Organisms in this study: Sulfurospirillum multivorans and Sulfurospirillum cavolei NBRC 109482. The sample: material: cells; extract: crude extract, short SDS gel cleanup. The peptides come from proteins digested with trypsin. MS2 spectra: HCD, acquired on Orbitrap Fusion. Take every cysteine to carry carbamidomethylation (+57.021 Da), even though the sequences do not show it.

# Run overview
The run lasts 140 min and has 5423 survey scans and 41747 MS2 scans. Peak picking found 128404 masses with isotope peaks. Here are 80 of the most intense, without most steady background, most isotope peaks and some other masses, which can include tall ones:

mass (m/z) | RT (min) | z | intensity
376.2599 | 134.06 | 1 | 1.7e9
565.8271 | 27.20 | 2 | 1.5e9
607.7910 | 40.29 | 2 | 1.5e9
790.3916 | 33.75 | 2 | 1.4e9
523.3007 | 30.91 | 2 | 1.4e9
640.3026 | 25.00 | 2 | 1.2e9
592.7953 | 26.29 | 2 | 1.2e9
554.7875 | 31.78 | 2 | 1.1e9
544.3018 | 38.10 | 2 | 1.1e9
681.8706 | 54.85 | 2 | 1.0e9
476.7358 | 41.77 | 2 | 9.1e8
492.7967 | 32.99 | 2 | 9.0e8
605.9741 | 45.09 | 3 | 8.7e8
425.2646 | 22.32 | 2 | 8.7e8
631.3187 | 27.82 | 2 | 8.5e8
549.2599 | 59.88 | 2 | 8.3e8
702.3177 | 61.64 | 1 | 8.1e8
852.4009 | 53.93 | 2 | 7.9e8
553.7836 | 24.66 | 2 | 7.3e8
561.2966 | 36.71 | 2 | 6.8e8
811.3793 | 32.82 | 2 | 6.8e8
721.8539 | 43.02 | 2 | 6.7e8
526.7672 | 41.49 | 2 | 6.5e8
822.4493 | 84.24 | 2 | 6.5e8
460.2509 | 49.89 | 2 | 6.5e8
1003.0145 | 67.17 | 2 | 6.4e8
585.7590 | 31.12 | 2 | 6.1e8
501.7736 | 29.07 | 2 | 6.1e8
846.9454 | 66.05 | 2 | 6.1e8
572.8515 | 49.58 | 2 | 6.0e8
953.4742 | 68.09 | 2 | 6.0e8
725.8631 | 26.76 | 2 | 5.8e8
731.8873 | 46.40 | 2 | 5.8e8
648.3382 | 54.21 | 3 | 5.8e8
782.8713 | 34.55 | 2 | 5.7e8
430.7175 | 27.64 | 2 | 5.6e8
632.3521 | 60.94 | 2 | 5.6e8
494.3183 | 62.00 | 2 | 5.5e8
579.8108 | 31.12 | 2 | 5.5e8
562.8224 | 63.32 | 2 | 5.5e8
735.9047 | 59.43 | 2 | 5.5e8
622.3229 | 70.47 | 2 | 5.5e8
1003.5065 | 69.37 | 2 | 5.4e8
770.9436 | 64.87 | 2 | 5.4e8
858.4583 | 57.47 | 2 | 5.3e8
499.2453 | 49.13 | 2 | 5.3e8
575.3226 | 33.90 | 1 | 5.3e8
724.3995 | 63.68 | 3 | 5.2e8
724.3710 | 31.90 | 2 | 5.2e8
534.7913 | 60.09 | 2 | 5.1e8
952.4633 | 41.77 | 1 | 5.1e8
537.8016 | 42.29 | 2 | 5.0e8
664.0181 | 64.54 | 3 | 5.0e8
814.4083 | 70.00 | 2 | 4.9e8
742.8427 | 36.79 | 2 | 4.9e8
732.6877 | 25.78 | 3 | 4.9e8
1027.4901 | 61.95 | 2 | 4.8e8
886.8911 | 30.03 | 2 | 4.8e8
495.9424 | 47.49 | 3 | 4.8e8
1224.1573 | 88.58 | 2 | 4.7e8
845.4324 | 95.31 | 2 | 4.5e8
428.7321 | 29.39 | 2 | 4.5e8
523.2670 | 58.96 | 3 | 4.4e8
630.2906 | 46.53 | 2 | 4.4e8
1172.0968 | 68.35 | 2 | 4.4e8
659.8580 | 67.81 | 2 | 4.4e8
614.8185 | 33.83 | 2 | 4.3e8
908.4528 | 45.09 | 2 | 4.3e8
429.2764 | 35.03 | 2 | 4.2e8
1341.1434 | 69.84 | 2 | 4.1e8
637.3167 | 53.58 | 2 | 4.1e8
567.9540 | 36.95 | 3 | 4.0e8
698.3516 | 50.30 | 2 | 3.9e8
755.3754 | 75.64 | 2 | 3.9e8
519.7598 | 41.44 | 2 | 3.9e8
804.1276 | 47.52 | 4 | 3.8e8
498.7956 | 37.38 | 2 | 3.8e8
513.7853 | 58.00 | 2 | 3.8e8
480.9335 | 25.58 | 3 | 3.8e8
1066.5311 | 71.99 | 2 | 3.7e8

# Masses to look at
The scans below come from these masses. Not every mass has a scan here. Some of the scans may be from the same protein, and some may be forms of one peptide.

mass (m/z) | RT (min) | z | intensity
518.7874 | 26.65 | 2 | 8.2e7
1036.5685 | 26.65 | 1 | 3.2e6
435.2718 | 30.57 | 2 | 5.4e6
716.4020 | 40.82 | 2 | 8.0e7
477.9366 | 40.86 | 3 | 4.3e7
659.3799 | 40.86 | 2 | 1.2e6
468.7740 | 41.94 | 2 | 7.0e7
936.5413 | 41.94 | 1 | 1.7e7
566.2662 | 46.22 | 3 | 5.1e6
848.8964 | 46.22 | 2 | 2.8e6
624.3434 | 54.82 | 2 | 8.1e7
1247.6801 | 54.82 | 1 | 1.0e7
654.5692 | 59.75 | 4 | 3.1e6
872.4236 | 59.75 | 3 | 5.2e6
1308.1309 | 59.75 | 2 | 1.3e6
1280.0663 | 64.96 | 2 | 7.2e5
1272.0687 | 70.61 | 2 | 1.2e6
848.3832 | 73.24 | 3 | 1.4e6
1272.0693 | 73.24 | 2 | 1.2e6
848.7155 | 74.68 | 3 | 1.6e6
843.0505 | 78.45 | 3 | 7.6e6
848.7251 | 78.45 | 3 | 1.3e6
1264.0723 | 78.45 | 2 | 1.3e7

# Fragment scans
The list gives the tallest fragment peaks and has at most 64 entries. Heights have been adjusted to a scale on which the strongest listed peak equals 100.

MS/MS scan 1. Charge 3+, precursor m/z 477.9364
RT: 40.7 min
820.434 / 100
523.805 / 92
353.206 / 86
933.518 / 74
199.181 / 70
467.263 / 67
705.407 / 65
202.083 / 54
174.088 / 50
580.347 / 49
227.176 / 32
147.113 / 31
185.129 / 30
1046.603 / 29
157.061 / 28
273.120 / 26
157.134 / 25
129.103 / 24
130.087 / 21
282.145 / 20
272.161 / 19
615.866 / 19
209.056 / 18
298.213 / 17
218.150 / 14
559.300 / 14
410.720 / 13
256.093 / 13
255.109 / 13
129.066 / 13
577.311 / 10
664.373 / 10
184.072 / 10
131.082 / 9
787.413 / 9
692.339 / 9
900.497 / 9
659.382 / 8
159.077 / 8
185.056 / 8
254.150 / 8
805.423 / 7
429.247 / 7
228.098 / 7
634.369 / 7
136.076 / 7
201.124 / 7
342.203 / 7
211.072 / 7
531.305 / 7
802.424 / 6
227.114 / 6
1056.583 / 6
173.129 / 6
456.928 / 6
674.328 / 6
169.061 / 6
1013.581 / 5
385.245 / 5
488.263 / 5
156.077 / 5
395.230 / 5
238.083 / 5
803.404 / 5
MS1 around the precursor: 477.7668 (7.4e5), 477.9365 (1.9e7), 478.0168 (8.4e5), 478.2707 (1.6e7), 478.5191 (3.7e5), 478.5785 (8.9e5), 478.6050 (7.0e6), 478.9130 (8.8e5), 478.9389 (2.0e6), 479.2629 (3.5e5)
Peptide matches:
- NSALLIDARPYAK [very strong]
From: Sulfurtransferase (SMUL_3279, A0AA86E0Y7)
Marked peaks: y1 147.113; y2 218.150; y5 634.369; y6 705.407; y6^2 353.206; y7 820.434; y7^2 410.720; y8 933.518; y8^2 467.263; y9 1046.603; y9^2 523.805; y10^2 580.347; y11^2 615.866; y12^2 659.382; b2 202.083; b3 273.120; y1-18 129.103; y1-17 130.087; y2-17 201.124; y7-18 802.424; y7-17 803.404; b2-18 184.072; b2-17 185.056; b3-18 255.109; b3-17 256.093; a2 174.088; int SA-28 131.082; int AL-28 157.134; int SA 159.077; int AL 185.129; int LL-28 199.181; int LL 227.176; int SAL-18 254.150; int SAL 272.161; int ALL 298.213; int LID 342.203; int SALL 385.245; int ARPY 488.263; imm Y 136.076

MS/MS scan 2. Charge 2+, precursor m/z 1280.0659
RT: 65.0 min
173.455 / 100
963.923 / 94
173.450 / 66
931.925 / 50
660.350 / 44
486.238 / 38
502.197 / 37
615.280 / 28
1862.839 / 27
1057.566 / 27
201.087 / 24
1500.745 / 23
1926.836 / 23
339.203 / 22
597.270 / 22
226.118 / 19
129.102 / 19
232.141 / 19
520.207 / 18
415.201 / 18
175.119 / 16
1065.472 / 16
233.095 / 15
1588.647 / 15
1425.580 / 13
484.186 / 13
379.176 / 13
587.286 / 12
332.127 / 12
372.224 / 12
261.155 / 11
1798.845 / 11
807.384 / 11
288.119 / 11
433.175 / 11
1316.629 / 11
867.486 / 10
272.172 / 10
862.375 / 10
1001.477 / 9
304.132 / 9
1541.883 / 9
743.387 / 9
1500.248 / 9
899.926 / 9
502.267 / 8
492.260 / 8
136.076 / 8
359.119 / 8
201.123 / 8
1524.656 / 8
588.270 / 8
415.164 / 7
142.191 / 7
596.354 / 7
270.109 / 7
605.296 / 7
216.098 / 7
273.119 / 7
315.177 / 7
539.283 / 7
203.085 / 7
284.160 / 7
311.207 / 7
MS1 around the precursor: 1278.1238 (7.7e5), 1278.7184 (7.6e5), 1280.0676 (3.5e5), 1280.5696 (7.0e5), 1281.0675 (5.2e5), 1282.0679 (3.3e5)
Peptide matches:
- TMAESIPGALYMNDEEM[Oxidation]PALM[Oxidation]GR [very strong]
From: Sulfurtransferase (SMUL_3279, A0AA86E0Y7)
Marked peaks: y1 175.119; y2 232.141; y3 379.176; y4 492.260; y6 660.350; y7 807.384; y9 1065.472; y12 1425.580; y13 1588.647; y17 1926.836; y17^2 963.923; b2 233.095; b3 304.132; b4 433.175; b5 520.207; y3-64 315.177; y6-64 596.354; y7-64 743.387; y9-64 1001.477; y17-64 1862.839; y17-64^2 931.925; b4-18 415.164; b5-18 502.197; b6-18 615.280; int PGA 226.118; int AES-18 270.109; int AES 288.119; int MAE 332.127; int IPGA 339.203; int NDE 359.119; int PALM[Oxidation]G 486.238; int PGALY 502.267; imm Y 136.076

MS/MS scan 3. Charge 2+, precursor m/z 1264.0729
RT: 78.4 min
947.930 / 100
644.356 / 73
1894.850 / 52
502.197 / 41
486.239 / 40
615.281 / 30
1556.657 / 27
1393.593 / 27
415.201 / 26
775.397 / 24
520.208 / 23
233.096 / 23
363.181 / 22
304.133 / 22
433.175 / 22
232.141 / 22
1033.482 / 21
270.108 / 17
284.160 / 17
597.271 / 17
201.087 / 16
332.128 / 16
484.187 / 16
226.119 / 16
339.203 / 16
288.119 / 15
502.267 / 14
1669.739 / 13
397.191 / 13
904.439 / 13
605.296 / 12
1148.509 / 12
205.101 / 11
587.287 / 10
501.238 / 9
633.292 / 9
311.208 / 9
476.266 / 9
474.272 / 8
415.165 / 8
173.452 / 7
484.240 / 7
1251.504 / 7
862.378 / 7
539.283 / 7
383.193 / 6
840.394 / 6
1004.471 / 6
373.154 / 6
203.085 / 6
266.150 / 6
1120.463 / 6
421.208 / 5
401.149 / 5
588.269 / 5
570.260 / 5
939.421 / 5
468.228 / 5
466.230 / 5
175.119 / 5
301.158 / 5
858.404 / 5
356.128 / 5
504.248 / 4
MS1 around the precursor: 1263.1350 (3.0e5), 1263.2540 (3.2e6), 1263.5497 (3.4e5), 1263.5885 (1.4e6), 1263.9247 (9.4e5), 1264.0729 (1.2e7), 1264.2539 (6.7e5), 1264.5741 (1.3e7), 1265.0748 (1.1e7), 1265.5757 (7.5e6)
Against scan 2, this peptide measures about 31.99 Da lighter. Recurring here: scan 2's b2, b3, b4, b5, y1 and y2. Moved by the same mass: scan 2's y7 to 775.397, y9 to 1033.482, y12 to 1393.593, y13 to 1556.657, y17 to 1894.850.
Peptide matches:
- TMAESIPGALYMNDEEMPALMGR [very strong]
From: Sulfurtransferase (SMUL_3279, A0AA86E0Y7)
Marked peaks: y1 175.119; y2 232.141; y3 363.181; y4 476.266; y6 644.356; y7 775.397; y8 904.439; y9 1033.482; y10 1148.509; y12 1393.593; y13 1556.657; y14 1669.739; y17 1894.850; y17^2 947.930; y18^2 1004.471; b2 233.096; b3 304.133; b4 433.175; b5 520.208; b6 633.292; b9 858.404; y15-17^2 862.378; y17-17^2 939.421; b4-18 415.165; b5-18 502.197; b6-18 615.281; b9-18 840.394; a2 205.101; a6 605.296; int AE 201.087; int MA 203.085; int PGA 226.119; int AES-18 270.108; int AES 288.119; int MAE 332.128; int IPGA 339.203; int PGALY 502.267

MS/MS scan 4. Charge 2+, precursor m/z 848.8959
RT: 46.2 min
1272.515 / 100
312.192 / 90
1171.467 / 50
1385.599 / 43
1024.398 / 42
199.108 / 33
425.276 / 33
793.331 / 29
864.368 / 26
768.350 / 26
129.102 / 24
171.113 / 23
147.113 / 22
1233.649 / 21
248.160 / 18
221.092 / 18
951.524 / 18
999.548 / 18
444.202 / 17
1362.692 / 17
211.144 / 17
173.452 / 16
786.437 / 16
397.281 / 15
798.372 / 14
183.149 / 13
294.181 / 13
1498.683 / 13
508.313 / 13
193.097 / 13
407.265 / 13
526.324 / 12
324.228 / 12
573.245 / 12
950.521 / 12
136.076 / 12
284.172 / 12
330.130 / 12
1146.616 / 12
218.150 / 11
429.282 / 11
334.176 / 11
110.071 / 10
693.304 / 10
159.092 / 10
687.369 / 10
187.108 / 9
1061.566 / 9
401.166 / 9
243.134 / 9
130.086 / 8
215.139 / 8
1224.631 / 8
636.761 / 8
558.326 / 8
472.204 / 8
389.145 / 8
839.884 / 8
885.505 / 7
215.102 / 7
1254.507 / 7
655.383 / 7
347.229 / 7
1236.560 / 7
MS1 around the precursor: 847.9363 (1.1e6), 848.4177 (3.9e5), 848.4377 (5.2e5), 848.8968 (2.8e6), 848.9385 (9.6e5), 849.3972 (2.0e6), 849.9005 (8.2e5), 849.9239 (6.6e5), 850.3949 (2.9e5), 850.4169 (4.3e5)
Peptide matches:
- TPIITFCAGYECHK [very strong]
From: Sulfurtransferase (SMUL_3279, A0AA86E0Y7)
Marked peaks: y1 147.113; y2 284.172; y3 444.202; y4 573.245; y6 793.331; y7 864.368; y8 1024.398; y9 1171.467; y10 1272.515; y10^2 636.761; y11 1385.599; y11^2 693.304; y12 1498.683; y13^2 798.372; b2 199.108; b3 312.192; b4 425.276; b5 526.324; y1-18 129.102; y1-17 130.086; y10-18 1254.507; b3-18 294.181; b4-18 407.265; b5-18 508.313; b6-18 655.383; a2 171.113; a4 397.281; precursor-18^2 839.884; int PI-28 183.149; int PI 211.144; int IT 215.139; int PII 324.228; imm H 110.071; imm Y 136.076
Likely interfering peptide: GYIESFNVVEEGPKK, 2+, precursor 848.43. Ions: b2 221.092; b3 334.176; y4 429.282; y5 558.326; y6 687.369; y7 786.437; y8 885.505; y9 999.548; y10 1146.616; y11 1233.649; y12 1362.692

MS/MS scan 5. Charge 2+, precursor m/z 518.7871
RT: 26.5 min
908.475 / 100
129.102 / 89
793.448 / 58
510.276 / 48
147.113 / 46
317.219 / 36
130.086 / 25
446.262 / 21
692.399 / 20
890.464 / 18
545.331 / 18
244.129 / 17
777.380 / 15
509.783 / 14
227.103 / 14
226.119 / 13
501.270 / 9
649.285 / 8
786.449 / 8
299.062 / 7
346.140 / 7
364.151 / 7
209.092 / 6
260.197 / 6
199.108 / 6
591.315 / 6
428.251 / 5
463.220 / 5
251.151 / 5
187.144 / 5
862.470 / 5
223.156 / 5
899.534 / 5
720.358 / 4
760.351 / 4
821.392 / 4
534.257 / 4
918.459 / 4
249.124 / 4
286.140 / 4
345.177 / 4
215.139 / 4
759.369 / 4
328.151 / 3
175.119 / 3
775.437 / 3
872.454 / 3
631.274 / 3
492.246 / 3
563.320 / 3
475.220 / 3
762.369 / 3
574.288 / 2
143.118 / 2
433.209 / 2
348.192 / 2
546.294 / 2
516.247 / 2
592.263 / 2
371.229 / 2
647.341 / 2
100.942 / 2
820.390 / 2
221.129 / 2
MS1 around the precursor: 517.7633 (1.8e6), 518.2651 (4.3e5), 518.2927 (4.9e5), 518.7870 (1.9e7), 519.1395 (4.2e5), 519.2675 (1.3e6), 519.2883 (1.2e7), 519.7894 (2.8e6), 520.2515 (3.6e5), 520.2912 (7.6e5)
Peptide matches:
- KDTFVEGIK [very strong]
From: Sulfurtransferase (SMUL_3279, A0AA86E0Y7)
Marked peaks: y1 147.113; y2 260.197; y3 317.219; y4 446.262; y5 545.331; y6 692.399; y7 793.448; y8 908.475; b2 244.129; b3 345.177; b4 492.246; b5 591.315; b6 720.358; b7 777.380; b8 890.464; y1-18 129.102; y1-17 130.086; y4-18 428.251; y7-18 775.437; b2-18 226.119; b2-17 227.103; b3-17 328.151; b4-17 475.220; b5-17 574.288; b7-18 759.369; b7-17 760.351; b8-18 872.454; a5 563.320; a8 862.470; precursor-18^2 509.783; precursor-17^2 510.276; int TF-28 221.129; int TF 249.124; int VEG 286.140; int DTF-18 346.140; int TFV 348.192; int DTF 364.151; int FVEG 433.209; int DTFV 463.220

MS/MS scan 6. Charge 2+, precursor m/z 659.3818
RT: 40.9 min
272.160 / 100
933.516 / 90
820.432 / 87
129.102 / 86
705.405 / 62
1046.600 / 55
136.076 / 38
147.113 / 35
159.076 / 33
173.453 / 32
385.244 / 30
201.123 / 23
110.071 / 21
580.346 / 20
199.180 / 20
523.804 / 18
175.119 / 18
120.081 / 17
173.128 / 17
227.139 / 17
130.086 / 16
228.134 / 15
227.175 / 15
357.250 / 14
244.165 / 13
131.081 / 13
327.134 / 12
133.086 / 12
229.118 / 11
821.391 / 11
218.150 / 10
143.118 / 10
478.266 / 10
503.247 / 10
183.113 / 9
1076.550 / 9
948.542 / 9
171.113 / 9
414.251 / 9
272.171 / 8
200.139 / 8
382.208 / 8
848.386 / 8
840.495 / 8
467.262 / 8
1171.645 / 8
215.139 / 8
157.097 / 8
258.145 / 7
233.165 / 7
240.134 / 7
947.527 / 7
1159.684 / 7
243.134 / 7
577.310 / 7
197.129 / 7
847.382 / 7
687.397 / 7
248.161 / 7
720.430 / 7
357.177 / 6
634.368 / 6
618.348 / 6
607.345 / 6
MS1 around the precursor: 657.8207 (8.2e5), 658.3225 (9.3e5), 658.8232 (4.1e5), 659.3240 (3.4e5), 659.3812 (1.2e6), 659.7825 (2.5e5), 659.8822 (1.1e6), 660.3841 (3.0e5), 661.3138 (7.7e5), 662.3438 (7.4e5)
Relative to scan 1, the neutral mass is about 114.04 Da lighter. The two peak together, so the shorter may have broken off the longer in the ion source. Recurring here: scan 1's y5, y6, y7, y8, y8^2, y9, y9^2 and y10^2. Moved by the same mass: that scan's b3 to 159.076 (b2 here).
Peptide matches:
- SALLIDARPYAK [very strong]
From: Sulfurtransferase (SMUL_3279, A0AA86E0Y7)
Marked peaks: y1 147.113; y2 218.150; y4 478.266; y5 634.368; y6 705.405; y7 820.432; y8 933.516; y8^2 467.262; y9 1046.600; y9^2 523.804; y10 1159.684; y10^2 580.346; b2 159.076; b3 272.160; b4 385.244; b8 840.495; b11 1171.645; y1-18 129.102; y1-17 130.086; y2-18 200.139; y2-17 201.123; y11-17^2 607.345; a2 131.081; a3 244.165; a4 357.250; int LL-28 199.180; int LL 227.175; int ID 229.118; imm Y 136.076

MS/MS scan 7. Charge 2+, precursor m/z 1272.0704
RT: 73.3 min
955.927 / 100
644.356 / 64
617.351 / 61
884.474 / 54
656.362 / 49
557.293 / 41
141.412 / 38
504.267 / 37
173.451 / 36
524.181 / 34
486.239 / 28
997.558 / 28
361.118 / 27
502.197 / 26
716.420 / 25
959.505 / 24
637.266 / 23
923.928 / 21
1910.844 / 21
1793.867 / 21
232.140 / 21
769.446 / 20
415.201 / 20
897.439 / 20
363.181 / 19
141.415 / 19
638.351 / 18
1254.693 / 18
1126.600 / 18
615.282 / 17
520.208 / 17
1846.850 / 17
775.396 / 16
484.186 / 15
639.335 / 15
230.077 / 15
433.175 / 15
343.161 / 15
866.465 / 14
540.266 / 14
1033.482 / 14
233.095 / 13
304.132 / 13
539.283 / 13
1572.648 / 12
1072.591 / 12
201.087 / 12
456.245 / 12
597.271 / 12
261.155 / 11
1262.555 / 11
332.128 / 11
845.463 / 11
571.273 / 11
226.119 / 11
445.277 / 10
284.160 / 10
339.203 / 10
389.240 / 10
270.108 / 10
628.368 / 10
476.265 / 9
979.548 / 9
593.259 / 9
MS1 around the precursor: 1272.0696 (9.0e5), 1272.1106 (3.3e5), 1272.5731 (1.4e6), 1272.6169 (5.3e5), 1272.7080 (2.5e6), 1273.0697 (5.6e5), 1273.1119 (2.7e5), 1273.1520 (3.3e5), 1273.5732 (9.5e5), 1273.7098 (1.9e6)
Compared with scan 2, this peptide measures about 15.99 Da lighter. Shared peaks include scan 2's b2, b3, b4, b5 and y2. Shifted by that mass: that scan's y3 to 363.181, y4 to 476.265, y6 to 644.356, y13 to 1572.648, y17 to 1910.844.
Peptide matches:
- TMAESIPGALYM[Oxidation]NDEEMPALMGR [very strong]
From: Sulfurtransferase (SMUL_3279, A0AA86E0Y7)
Marked peaks: y2 232.140; y3 363.181; y4 476.265; y6 644.356; y7 775.396; y9 1033.482; y11 1262.555; y13 1572.648; y17 1910.844; y17^2 955.927; b2 233.095; b3 304.132; b4 433.175; b5 520.208; y17-64 1846.850; y17-64^2 923.928; b5-18 502.197; b6-18 615.282; int PGA 226.119; int MAE 332.128; int IPGA 339.203

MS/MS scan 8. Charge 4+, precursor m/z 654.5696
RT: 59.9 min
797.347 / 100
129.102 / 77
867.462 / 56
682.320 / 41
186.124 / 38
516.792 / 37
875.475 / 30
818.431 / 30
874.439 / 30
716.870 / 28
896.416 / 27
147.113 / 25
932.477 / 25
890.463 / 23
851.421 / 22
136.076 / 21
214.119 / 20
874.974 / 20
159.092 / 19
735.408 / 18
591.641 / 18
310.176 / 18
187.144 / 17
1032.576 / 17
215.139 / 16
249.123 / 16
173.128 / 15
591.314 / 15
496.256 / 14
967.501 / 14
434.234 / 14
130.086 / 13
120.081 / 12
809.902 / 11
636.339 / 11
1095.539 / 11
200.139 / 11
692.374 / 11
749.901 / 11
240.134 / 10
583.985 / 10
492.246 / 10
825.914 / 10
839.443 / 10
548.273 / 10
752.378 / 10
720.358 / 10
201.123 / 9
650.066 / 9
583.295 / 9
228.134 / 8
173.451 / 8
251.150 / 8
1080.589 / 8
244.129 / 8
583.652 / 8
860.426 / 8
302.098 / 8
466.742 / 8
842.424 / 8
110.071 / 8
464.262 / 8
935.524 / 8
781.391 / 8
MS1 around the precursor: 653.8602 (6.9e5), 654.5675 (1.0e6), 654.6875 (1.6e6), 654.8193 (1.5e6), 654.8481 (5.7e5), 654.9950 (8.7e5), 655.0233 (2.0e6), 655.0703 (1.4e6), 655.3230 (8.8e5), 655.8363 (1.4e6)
Relative to scan 5, this peptide measures about 1578.69 Da heavier. Shared peaks include scan 5's b2, b4, b5, b6, b8 and y1.
Peptide matches:
- KDTFVEGIKLGEDEGTVDGEWYK [very strong]
From: Sulfurtransferase (SMUL_3279, A0AA86E0Y7)
Marked peaks: y1 147.113; y2 310.176; y3 496.256; y5 682.320; y6 797.347; y7 896.416; b2 244.129; b4 492.246; b5 591.314; b6 720.358; b8 890.463; b13^2 716.870; b14^2 781.391; b15^2 809.902; b16^2 860.426; y1-18 129.102; y1-17 130.086; b16-18^2 851.421; precursor-18^4 650.066; int GED 302.098; imm F 120.081; imm Y 136.076; imm W 159.092

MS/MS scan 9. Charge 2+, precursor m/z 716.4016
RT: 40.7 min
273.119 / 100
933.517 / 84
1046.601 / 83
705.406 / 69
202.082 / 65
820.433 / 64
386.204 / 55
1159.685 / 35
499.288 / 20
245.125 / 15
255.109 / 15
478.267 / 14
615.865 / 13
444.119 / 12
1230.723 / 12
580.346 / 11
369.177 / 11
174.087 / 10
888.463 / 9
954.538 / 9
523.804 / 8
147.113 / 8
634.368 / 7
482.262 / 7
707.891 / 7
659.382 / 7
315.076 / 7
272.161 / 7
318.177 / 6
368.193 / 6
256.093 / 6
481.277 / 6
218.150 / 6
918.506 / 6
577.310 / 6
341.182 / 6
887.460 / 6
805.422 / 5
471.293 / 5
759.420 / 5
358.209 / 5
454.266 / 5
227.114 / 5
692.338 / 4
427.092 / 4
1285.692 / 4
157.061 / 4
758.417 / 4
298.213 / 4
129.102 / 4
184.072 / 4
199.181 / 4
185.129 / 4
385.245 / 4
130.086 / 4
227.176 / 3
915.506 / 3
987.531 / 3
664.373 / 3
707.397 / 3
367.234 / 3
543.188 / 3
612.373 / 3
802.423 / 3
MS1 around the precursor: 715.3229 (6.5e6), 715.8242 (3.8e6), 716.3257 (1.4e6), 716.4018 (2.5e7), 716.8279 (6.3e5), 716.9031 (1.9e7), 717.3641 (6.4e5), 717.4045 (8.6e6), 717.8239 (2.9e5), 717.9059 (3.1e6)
Same neutral mass as scan 1, in a different charge state and at about the same time. Shared peaks include that scan's y6, y7, y8, y9, y9^2, y10^2, y11^2 and y12^2.
Peptide matches:
- NSALLIDARPYAK [very strong]
From: Sulfurtransferase (SMUL_3279, A0AA86E0Y7)
Marked peaks: y1 147.113; y2 218.150; y4 478.267; y5 634.368; y6 705.406; y7 820.433; y8 933.517; y9 1046.601; y9^2 523.804; y10 1159.685; y10^2 580.346; y11 1230.723; y11^2 615.865; y12^2 659.382; b2 202.082; b3 273.119; b4 386.204; b5 499.288; b6 612.373; b9 954.538; b12 1285.692; y1-18 129.102; y1-17 130.086; y7-18 802.423; y8-18 915.506; b2-18 184.072; b3-18 255.109; b3-17 256.093; b4-18 368.193; b4-17 369.177; b5-18 481.277; b5-17 482.262; a2 174.087; a3 245.125; a4 358.209; a5 471.293; precursor-18^2 707.397; precursor-17^2 707.891; int AL 185.129; int LL-28 199.181; int LL 227.176; int SAL 272.161; int ALL 298.213; int SALL 385.245

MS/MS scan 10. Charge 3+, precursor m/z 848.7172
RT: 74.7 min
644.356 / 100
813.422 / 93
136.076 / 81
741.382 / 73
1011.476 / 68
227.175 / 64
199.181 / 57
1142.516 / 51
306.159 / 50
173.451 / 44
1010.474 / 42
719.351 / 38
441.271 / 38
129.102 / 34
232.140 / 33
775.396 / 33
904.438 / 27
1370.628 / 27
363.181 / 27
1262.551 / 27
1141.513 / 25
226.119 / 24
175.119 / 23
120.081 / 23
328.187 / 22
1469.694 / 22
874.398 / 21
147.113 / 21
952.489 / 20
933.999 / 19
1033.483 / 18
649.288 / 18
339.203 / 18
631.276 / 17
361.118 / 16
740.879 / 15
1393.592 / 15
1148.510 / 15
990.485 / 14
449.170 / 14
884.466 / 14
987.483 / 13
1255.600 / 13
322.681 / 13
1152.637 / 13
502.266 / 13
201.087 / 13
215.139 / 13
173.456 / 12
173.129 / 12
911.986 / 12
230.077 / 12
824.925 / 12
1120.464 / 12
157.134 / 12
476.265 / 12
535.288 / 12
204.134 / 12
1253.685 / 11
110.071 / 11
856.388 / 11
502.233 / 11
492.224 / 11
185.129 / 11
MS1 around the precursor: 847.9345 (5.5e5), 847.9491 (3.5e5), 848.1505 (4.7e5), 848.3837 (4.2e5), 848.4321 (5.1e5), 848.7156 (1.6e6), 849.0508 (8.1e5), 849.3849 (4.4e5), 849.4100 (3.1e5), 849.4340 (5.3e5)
Peptide matches:
- TM[Oxidation]AESIPGALYMNDEEMPALMGR isolated at M+1 [very strong]
From: Sulfurtransferase (SMUL_3279, A0AA86E0Y7)
Marked peaks: y1 175.119; y2 232.140; y3 363.181; y4 476.265; y6 644.356; y6^2 322.681; y7 775.396; y8 904.438; y9 1033.483; y10 1148.510; y11 1262.551; y12 1393.592; b4 449.170; b6 649.288; b9 874.398; b10 987.483; b6-18 631.276; b9-18 856.388; int PGA 226.119; int IPGA 339.203; int MND 361.118; int PGALY 502.266; imm Y 136.076

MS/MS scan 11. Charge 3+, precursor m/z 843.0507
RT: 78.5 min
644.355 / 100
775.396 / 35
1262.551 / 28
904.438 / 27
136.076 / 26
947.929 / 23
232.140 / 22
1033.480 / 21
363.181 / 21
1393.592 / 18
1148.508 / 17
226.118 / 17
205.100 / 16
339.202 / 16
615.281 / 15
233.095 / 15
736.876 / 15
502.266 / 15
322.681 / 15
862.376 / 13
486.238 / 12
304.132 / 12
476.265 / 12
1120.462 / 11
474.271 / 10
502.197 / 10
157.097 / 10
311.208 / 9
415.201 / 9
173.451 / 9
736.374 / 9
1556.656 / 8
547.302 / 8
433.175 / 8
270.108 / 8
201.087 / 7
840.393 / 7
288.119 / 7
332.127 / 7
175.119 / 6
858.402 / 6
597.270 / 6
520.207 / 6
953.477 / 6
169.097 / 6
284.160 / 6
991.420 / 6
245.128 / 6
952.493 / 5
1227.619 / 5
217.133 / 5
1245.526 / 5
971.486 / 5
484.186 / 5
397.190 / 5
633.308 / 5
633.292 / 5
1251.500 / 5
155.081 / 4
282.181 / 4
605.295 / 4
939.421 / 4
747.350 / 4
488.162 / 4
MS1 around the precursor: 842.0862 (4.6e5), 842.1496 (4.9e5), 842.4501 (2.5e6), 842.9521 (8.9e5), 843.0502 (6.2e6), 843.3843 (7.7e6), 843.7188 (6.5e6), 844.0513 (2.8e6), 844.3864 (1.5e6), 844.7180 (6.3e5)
The same neutral mass as scan 3, in a different charge state and at about the same time. The peaks in common include scan 3's y6, y7, y8, y9, y10, y12, y13 and y17^2.
Peptide matches:
- TMAESIPGALYMNDEEMPALMGR [very strong]
From: Sulfurtransferase (SMUL_3279, A0AA86E0Y7)
Marked peaks: y1 175.119; y2 232.140; y3 363.181; y4 476.265; y5 547.302; y6 644.355; y6^2 322.681; y7 775.396; y8 904.438; y9 1033.480; y10 1148.508; y11 1262.551; y12 1393.592; y13 1556.656; y17^2 947.929; b2 233.095; b3 304.132; b4 433.175; b5 520.207; b6 633.292; b9 858.402; b10 971.486; y11-17 1245.526; y15-17^2 862.376; y17-17^2 939.421; b5-18 502.197; b6-18 615.281; b9-18 840.393; b10-18 953.477; a2 205.100; a6 605.295; int PG 155.081; int PA 169.097; int AE 201.087; int PGA 226.118; int AES-18 270.108; int PAL 282.181; int AES 288.119; int MAE 332.127; int IPGA 339.202; int NDEE 488.162; int PGALY 502.266; int PGALYM 633.308; imm Y 136.076

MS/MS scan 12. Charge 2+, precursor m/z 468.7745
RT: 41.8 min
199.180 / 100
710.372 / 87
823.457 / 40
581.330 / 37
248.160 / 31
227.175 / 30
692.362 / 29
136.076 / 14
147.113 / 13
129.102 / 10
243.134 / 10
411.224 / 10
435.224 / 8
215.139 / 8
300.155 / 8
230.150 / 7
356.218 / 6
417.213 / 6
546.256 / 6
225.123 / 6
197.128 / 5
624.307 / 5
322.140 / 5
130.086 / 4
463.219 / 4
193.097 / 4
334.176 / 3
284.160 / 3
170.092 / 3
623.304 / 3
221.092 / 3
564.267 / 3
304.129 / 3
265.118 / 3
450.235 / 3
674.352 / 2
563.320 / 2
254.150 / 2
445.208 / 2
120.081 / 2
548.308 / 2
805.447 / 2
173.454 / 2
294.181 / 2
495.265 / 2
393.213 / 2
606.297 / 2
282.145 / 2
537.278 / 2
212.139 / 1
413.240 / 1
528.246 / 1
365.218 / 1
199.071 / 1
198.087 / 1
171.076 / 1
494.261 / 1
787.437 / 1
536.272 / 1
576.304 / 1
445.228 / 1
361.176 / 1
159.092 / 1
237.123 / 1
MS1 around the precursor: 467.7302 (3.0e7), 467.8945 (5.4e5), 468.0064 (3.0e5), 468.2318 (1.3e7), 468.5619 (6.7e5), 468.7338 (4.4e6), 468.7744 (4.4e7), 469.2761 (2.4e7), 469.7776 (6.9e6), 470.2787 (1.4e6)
Peptide matches:
- LLELGYTK [very strong]
From: Sulfurtransferase (SMUL_3279, A0AA86E0Y7)
Marked peaks: y1 147.113; y2 248.160; y3 411.224; y5 581.330; y6 710.372; y7 823.457; b2 227.175; b3 356.218; y1-18 129.102; y1-17 130.086; y2-18 230.150; y3-18 393.213; y4-18 450.235; y5-18 563.320; y6-18 692.362; y7-18 805.447; a2 199.180; int GY-28 193.097; int LE-28 215.139; int GY 221.092; int LE-18 225.123; int YT-28 237.123; int LE 243.134; int YT 265.118; int ELG-18 282.145; int ELG 300.155; int GYT-18 304.129; int GYT 322.140; int LGY 334.176; int LELG 413.240; int LGYT 435.224; int ELGY 463.219; imm Y 136.076

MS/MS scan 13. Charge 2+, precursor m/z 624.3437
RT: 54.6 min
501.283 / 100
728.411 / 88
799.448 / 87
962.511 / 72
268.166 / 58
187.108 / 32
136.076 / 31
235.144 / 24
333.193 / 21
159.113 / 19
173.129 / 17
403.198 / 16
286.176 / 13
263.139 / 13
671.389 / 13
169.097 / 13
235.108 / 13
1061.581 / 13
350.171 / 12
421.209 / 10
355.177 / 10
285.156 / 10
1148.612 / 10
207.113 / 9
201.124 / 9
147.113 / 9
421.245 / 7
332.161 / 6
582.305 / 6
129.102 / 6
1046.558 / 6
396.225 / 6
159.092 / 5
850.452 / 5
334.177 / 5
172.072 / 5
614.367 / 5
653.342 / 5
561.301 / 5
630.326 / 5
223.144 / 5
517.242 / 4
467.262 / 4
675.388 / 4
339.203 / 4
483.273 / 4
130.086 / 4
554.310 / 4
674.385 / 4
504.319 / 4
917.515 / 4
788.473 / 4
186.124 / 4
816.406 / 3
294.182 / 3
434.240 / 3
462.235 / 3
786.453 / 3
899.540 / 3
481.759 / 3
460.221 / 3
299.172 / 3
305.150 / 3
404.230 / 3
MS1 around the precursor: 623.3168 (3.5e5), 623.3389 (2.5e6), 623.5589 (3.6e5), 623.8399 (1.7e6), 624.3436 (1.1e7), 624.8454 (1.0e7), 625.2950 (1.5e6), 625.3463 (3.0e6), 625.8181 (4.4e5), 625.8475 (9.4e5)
Peptide matches:
- VSVYAGGLPAWK [very strong]
From: Sulfurtransferase (SMUL_3279, A0AA86E0Y7)
Marked peaks: y1 147.113; y2 333.193; y3 404.230; y4 501.283; y5 614.367; y6 671.389; y7 728.411; y8 799.448; y9 962.511; y9^2 481.759; y10 1061.581; y11 1148.612; b2 187.108; b3 286.176; y1-18 129.102; y1-17 130.086; y4-18 483.273; b2-18 169.097; b3-18 268.166; a2 159.113; int YA-28 207.113; int YA 235.108; int VY-28 235.144; int VY 263.139; int AGGL 299.172; int SVY-18 332.161; int VYA 334.177; int GLPA 339.203; int SVY 350.171; int PAW 355.177; int SVYA 421.209; imm Y 136.076; imm W 159.092

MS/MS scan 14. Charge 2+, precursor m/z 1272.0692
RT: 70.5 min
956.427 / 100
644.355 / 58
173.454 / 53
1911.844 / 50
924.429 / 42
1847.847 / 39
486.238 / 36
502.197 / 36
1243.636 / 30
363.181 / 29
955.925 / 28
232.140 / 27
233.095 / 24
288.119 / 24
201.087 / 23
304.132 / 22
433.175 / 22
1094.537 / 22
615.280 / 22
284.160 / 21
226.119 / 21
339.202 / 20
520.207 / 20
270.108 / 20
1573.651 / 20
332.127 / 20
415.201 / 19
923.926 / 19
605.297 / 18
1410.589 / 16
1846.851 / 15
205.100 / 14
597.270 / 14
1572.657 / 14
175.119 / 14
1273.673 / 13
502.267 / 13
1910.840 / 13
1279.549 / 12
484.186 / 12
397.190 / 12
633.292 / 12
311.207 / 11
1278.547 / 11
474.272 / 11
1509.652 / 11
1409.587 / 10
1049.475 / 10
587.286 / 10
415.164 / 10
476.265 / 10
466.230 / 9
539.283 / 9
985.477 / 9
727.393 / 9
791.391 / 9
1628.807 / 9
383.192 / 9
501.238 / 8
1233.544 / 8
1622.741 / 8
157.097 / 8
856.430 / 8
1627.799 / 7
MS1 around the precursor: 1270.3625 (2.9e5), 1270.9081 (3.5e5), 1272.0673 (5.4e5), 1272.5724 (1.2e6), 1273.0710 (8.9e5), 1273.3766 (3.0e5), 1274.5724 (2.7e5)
The same precursor as scan 7, but 3 min earlier. A modification may sit on another residue here, which would move the fragments between the two sites. Shared peaks include scan 7's b5, y2, y3, y4, y6, y13, y17 and y17^2.
Peptide matches:
- TMAESIPGALYMNDEEM[Oxidation]PALMGR [very strong]
From: Sulfurtransferase (SMUL_3279, A0AA86E0Y7)
Marked peaks: y1 175.119; y2 232.140; y3 363.181; y4 476.265; y6 644.355; y7 791.391; y9 1049.475; y11 1278.547; y12 1409.587; y13 1572.657; y17 1910.840; y17^2 955.925; b2 233.095; b3 304.132; b4 433.175; b5 520.207; b6 633.292; y7-64 727.393; y8-64 856.430; y9-64 985.477; y17-64 1846.851; y17-64^2 923.926; b4-18 415.164; b5-18 502.197; b6-18 615.280; a2 205.100; a6 605.297; int PGA 226.119; int AES-18 270.108; int AES 288.119; int MAE 332.127; int IPGA 339.202; int PGALY 502.267; y11+i 1279.549; y12+i 1410.589; y13+i 1573.651

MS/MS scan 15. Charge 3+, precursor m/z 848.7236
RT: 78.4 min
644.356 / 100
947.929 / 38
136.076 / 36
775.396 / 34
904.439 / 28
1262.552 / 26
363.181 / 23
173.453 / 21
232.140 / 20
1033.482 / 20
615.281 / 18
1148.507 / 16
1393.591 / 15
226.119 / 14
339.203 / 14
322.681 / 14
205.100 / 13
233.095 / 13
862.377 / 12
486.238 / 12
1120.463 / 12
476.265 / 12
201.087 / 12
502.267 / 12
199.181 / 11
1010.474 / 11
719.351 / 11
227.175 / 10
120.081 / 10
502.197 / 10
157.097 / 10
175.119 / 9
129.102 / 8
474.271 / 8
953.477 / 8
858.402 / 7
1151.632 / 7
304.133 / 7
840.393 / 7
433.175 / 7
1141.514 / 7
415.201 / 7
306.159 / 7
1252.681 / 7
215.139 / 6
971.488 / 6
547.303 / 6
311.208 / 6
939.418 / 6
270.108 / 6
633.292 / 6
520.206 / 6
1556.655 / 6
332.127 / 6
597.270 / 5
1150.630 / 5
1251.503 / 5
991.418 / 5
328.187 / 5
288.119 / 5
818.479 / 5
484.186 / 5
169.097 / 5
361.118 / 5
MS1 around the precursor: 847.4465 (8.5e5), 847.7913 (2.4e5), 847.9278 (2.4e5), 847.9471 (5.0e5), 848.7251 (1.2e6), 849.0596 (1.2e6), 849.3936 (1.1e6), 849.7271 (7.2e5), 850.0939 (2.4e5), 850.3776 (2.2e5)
Peptide matches:
- TMAESIPGALYM[Oxidation]NDEEMPALMGR isolated at M+1 [strong]
From: Sulfurtransferase (SMUL_3279, A0AA86E0Y7)
Marked peaks: y1 175.119; y2 232.140; y3 363.181; y4 476.265; y5 547.303; y6 644.356; y6^2 322.681; y7 775.396; y8 904.439; y9 1033.482; y10 1148.507; y11 1262.552; b2 233.095; b3 304.133; b4 433.175; b5 520.206; b6 633.292; b9 858.402; b10 971.488; b5-18 502.197; b6-18 615.281; b9-18 840.393; b10-18 953.477; a2 205.100; int PA 169.097; int AE 201.087; int PGA 226.119; int AES-18 270.108; int AES 288.119; int MAE 332.127; int IPGA 339.203; int PGALY 502.267; imm Y 136.076

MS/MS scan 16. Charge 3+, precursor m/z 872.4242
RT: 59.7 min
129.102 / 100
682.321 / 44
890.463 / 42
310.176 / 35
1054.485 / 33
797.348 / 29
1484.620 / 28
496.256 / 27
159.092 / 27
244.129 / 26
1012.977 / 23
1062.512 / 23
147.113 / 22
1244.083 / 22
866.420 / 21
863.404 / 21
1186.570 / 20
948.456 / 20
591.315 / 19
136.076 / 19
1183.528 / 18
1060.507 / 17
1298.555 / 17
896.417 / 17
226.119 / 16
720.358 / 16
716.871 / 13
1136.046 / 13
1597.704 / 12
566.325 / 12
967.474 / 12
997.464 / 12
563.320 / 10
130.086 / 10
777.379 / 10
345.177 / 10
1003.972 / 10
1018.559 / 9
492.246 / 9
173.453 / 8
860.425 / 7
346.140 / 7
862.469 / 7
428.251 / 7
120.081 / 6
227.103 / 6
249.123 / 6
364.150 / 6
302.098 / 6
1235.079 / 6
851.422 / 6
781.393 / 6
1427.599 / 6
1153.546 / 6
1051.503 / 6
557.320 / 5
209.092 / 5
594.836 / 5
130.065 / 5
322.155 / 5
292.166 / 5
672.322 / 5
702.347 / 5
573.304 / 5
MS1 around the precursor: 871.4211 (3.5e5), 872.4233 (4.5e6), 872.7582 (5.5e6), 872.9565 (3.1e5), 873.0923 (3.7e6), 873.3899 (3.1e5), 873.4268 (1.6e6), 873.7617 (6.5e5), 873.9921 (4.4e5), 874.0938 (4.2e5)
Same neutral mass as scan 8, at another charge and at about the same time. The peaks in common include that scan's b14^2, b16^2, y1, y2, y3, y5, y6 and y7.
Peptide matches:
- KDTFVEGIKLGEDEGTVDGEWYK [very strong]
From: Sulfurtransferase (SMUL_3279, A0AA86E0Y7)
Marked peaks: y1 147.113; y2 310.176; y3 496.256; y5 682.321; y6 797.348; y7 896.417; y8 997.464; y9 1054.485; y10 1183.528; y11 1298.555; y12 1427.599; y13 1484.620; y14 1597.704; y15^2 863.404; y17^2 948.456; y18^2 1012.977; y19^2 1062.512; y20^2 1136.046; y21^2 1186.570; y22^2 1244.083; b2 244.129; b3 345.177; b4 492.246; b5 591.315; b6 720.358; b7 777.379; b8 890.463; b9 1018.559; b10^2 566.325; b11^2 594.836; b13^2 716.871; b14^2 781.393; b16^2 860.425; b18^2 967.474; b20^2 1060.507; b21^2 1153.546; b22^2 1235.079; y1-18 129.102; y1-17 130.086; y2-18 292.166; y18-18^2 1003.972; b2-18 226.119; b2-17 227.103; b5-18 573.304; b6-18 702.347; b10-18^2 557.320; b16-18^2 851.422; b20-18^2 1051.503; a5 563.320; a8 862.469; precursor-18^3 866.420; int TF 249.123; int GED 302.098; int DTF-18 346.140; int DTF 364.150; int EGIK 428.251; imm F 120.081; imm Y 136.076; imm W 159.092

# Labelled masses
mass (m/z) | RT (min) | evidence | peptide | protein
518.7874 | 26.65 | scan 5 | KDTFVEGIK | Sulfurtransferase (A0AA86E0Y7)
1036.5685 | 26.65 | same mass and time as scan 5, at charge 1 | KDTFVEGIK | Sulfurtransferase (A0AA86E0Y7)
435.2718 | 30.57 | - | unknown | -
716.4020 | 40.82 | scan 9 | NSALLIDARPYAK | Sulfurtransferase (A0AA86E0Y7)
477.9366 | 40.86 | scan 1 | NSALLIDARPYAK | Sulfurtransferase (A0AA86E0Y7)
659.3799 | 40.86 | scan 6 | SALLIDARPYAK | Sulfurtransferase (A0AA86E0Y7)
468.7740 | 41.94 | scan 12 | LLELGYTK | Sulfurtransferase (A0AA86E0Y7)
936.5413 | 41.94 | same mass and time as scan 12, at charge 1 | LLELGYTK | Sulfurtransferase (A0AA86E0Y7)
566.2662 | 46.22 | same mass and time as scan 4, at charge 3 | TPIITFCAGYECHK | Sulfurtransferase (A0AA86E0Y7)
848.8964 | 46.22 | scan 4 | TPIITFCAGYECHK | Sulfurtransferase (A0AA86E0Y7)
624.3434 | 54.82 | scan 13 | VSVYAGGLPAWK | Sulfurtransferase (A0AA86E0Y7)
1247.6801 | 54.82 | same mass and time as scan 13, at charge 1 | VSVYAGGLPAWK | Sulfurtransferase (A0AA86E0Y7)
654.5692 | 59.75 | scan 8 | KDTFVEGIKLGEDEGTVDGEWYK | Sulfurtransferase (A0AA86E0Y7)
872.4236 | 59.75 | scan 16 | KDTFVEGIKLGEDEGTVDGEWYK | Sulfurtransferase (A0AA86E0Y7)
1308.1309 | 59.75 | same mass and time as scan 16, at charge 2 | KDTFVEGIKLGEDEGTVDGEWYK | Sulfurtransferase (A0AA86E0Y7)
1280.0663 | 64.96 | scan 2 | TMAESIPGALYMNDEEM[Oxidation]PALM[Oxidation]GR | Sulfurtransferase (A0AA86E0Y7)
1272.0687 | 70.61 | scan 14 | TMAESIPGALYMNDEEM[Oxidation]PALMGR | Sulfurtransferase (A0AA86E0Y7)
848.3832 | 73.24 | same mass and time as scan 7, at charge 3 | TMAESIPGALYM[Oxidation]NDEEMPALMGR | Sulfurtransferase (A0AA86E0Y7)
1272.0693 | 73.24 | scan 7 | TMAESIPGALYM[Oxidation]NDEEMPALMGR | Sulfurtransferase (A0AA86E0Y7)
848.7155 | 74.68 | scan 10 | TM[Oxidation]AESIPGALYMNDEEMPALMGR isolated at M+1 | Sulfurtransferase (A0AA86E0Y7)
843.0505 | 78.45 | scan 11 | TMAESIPGALYMNDEEMPALMGR | Sulfurtransferase (A0AA86E0Y7)
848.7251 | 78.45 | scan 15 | TMAESIPGALYM[Oxidation]NDEEMPALMGR isolated at M+1 | Sulfurtransferase (A0AA86E0Y7)
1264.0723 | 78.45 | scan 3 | TMAESIPGALYMNDEEMPALMGR | Sulfurtransferase (A0AA86E0Y7)

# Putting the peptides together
- Scans 1, 2, 3, 4, 5, 6, 7, 8, 9, 10, 11, 12, 13, 14, 15 and 16: 8 peptides of Sulfurtransferase (SMUL_3279, A0AA86E0Y7). These scans cover residues 174-209, 216-229, 237-256 and 277-299 of its 404 residues.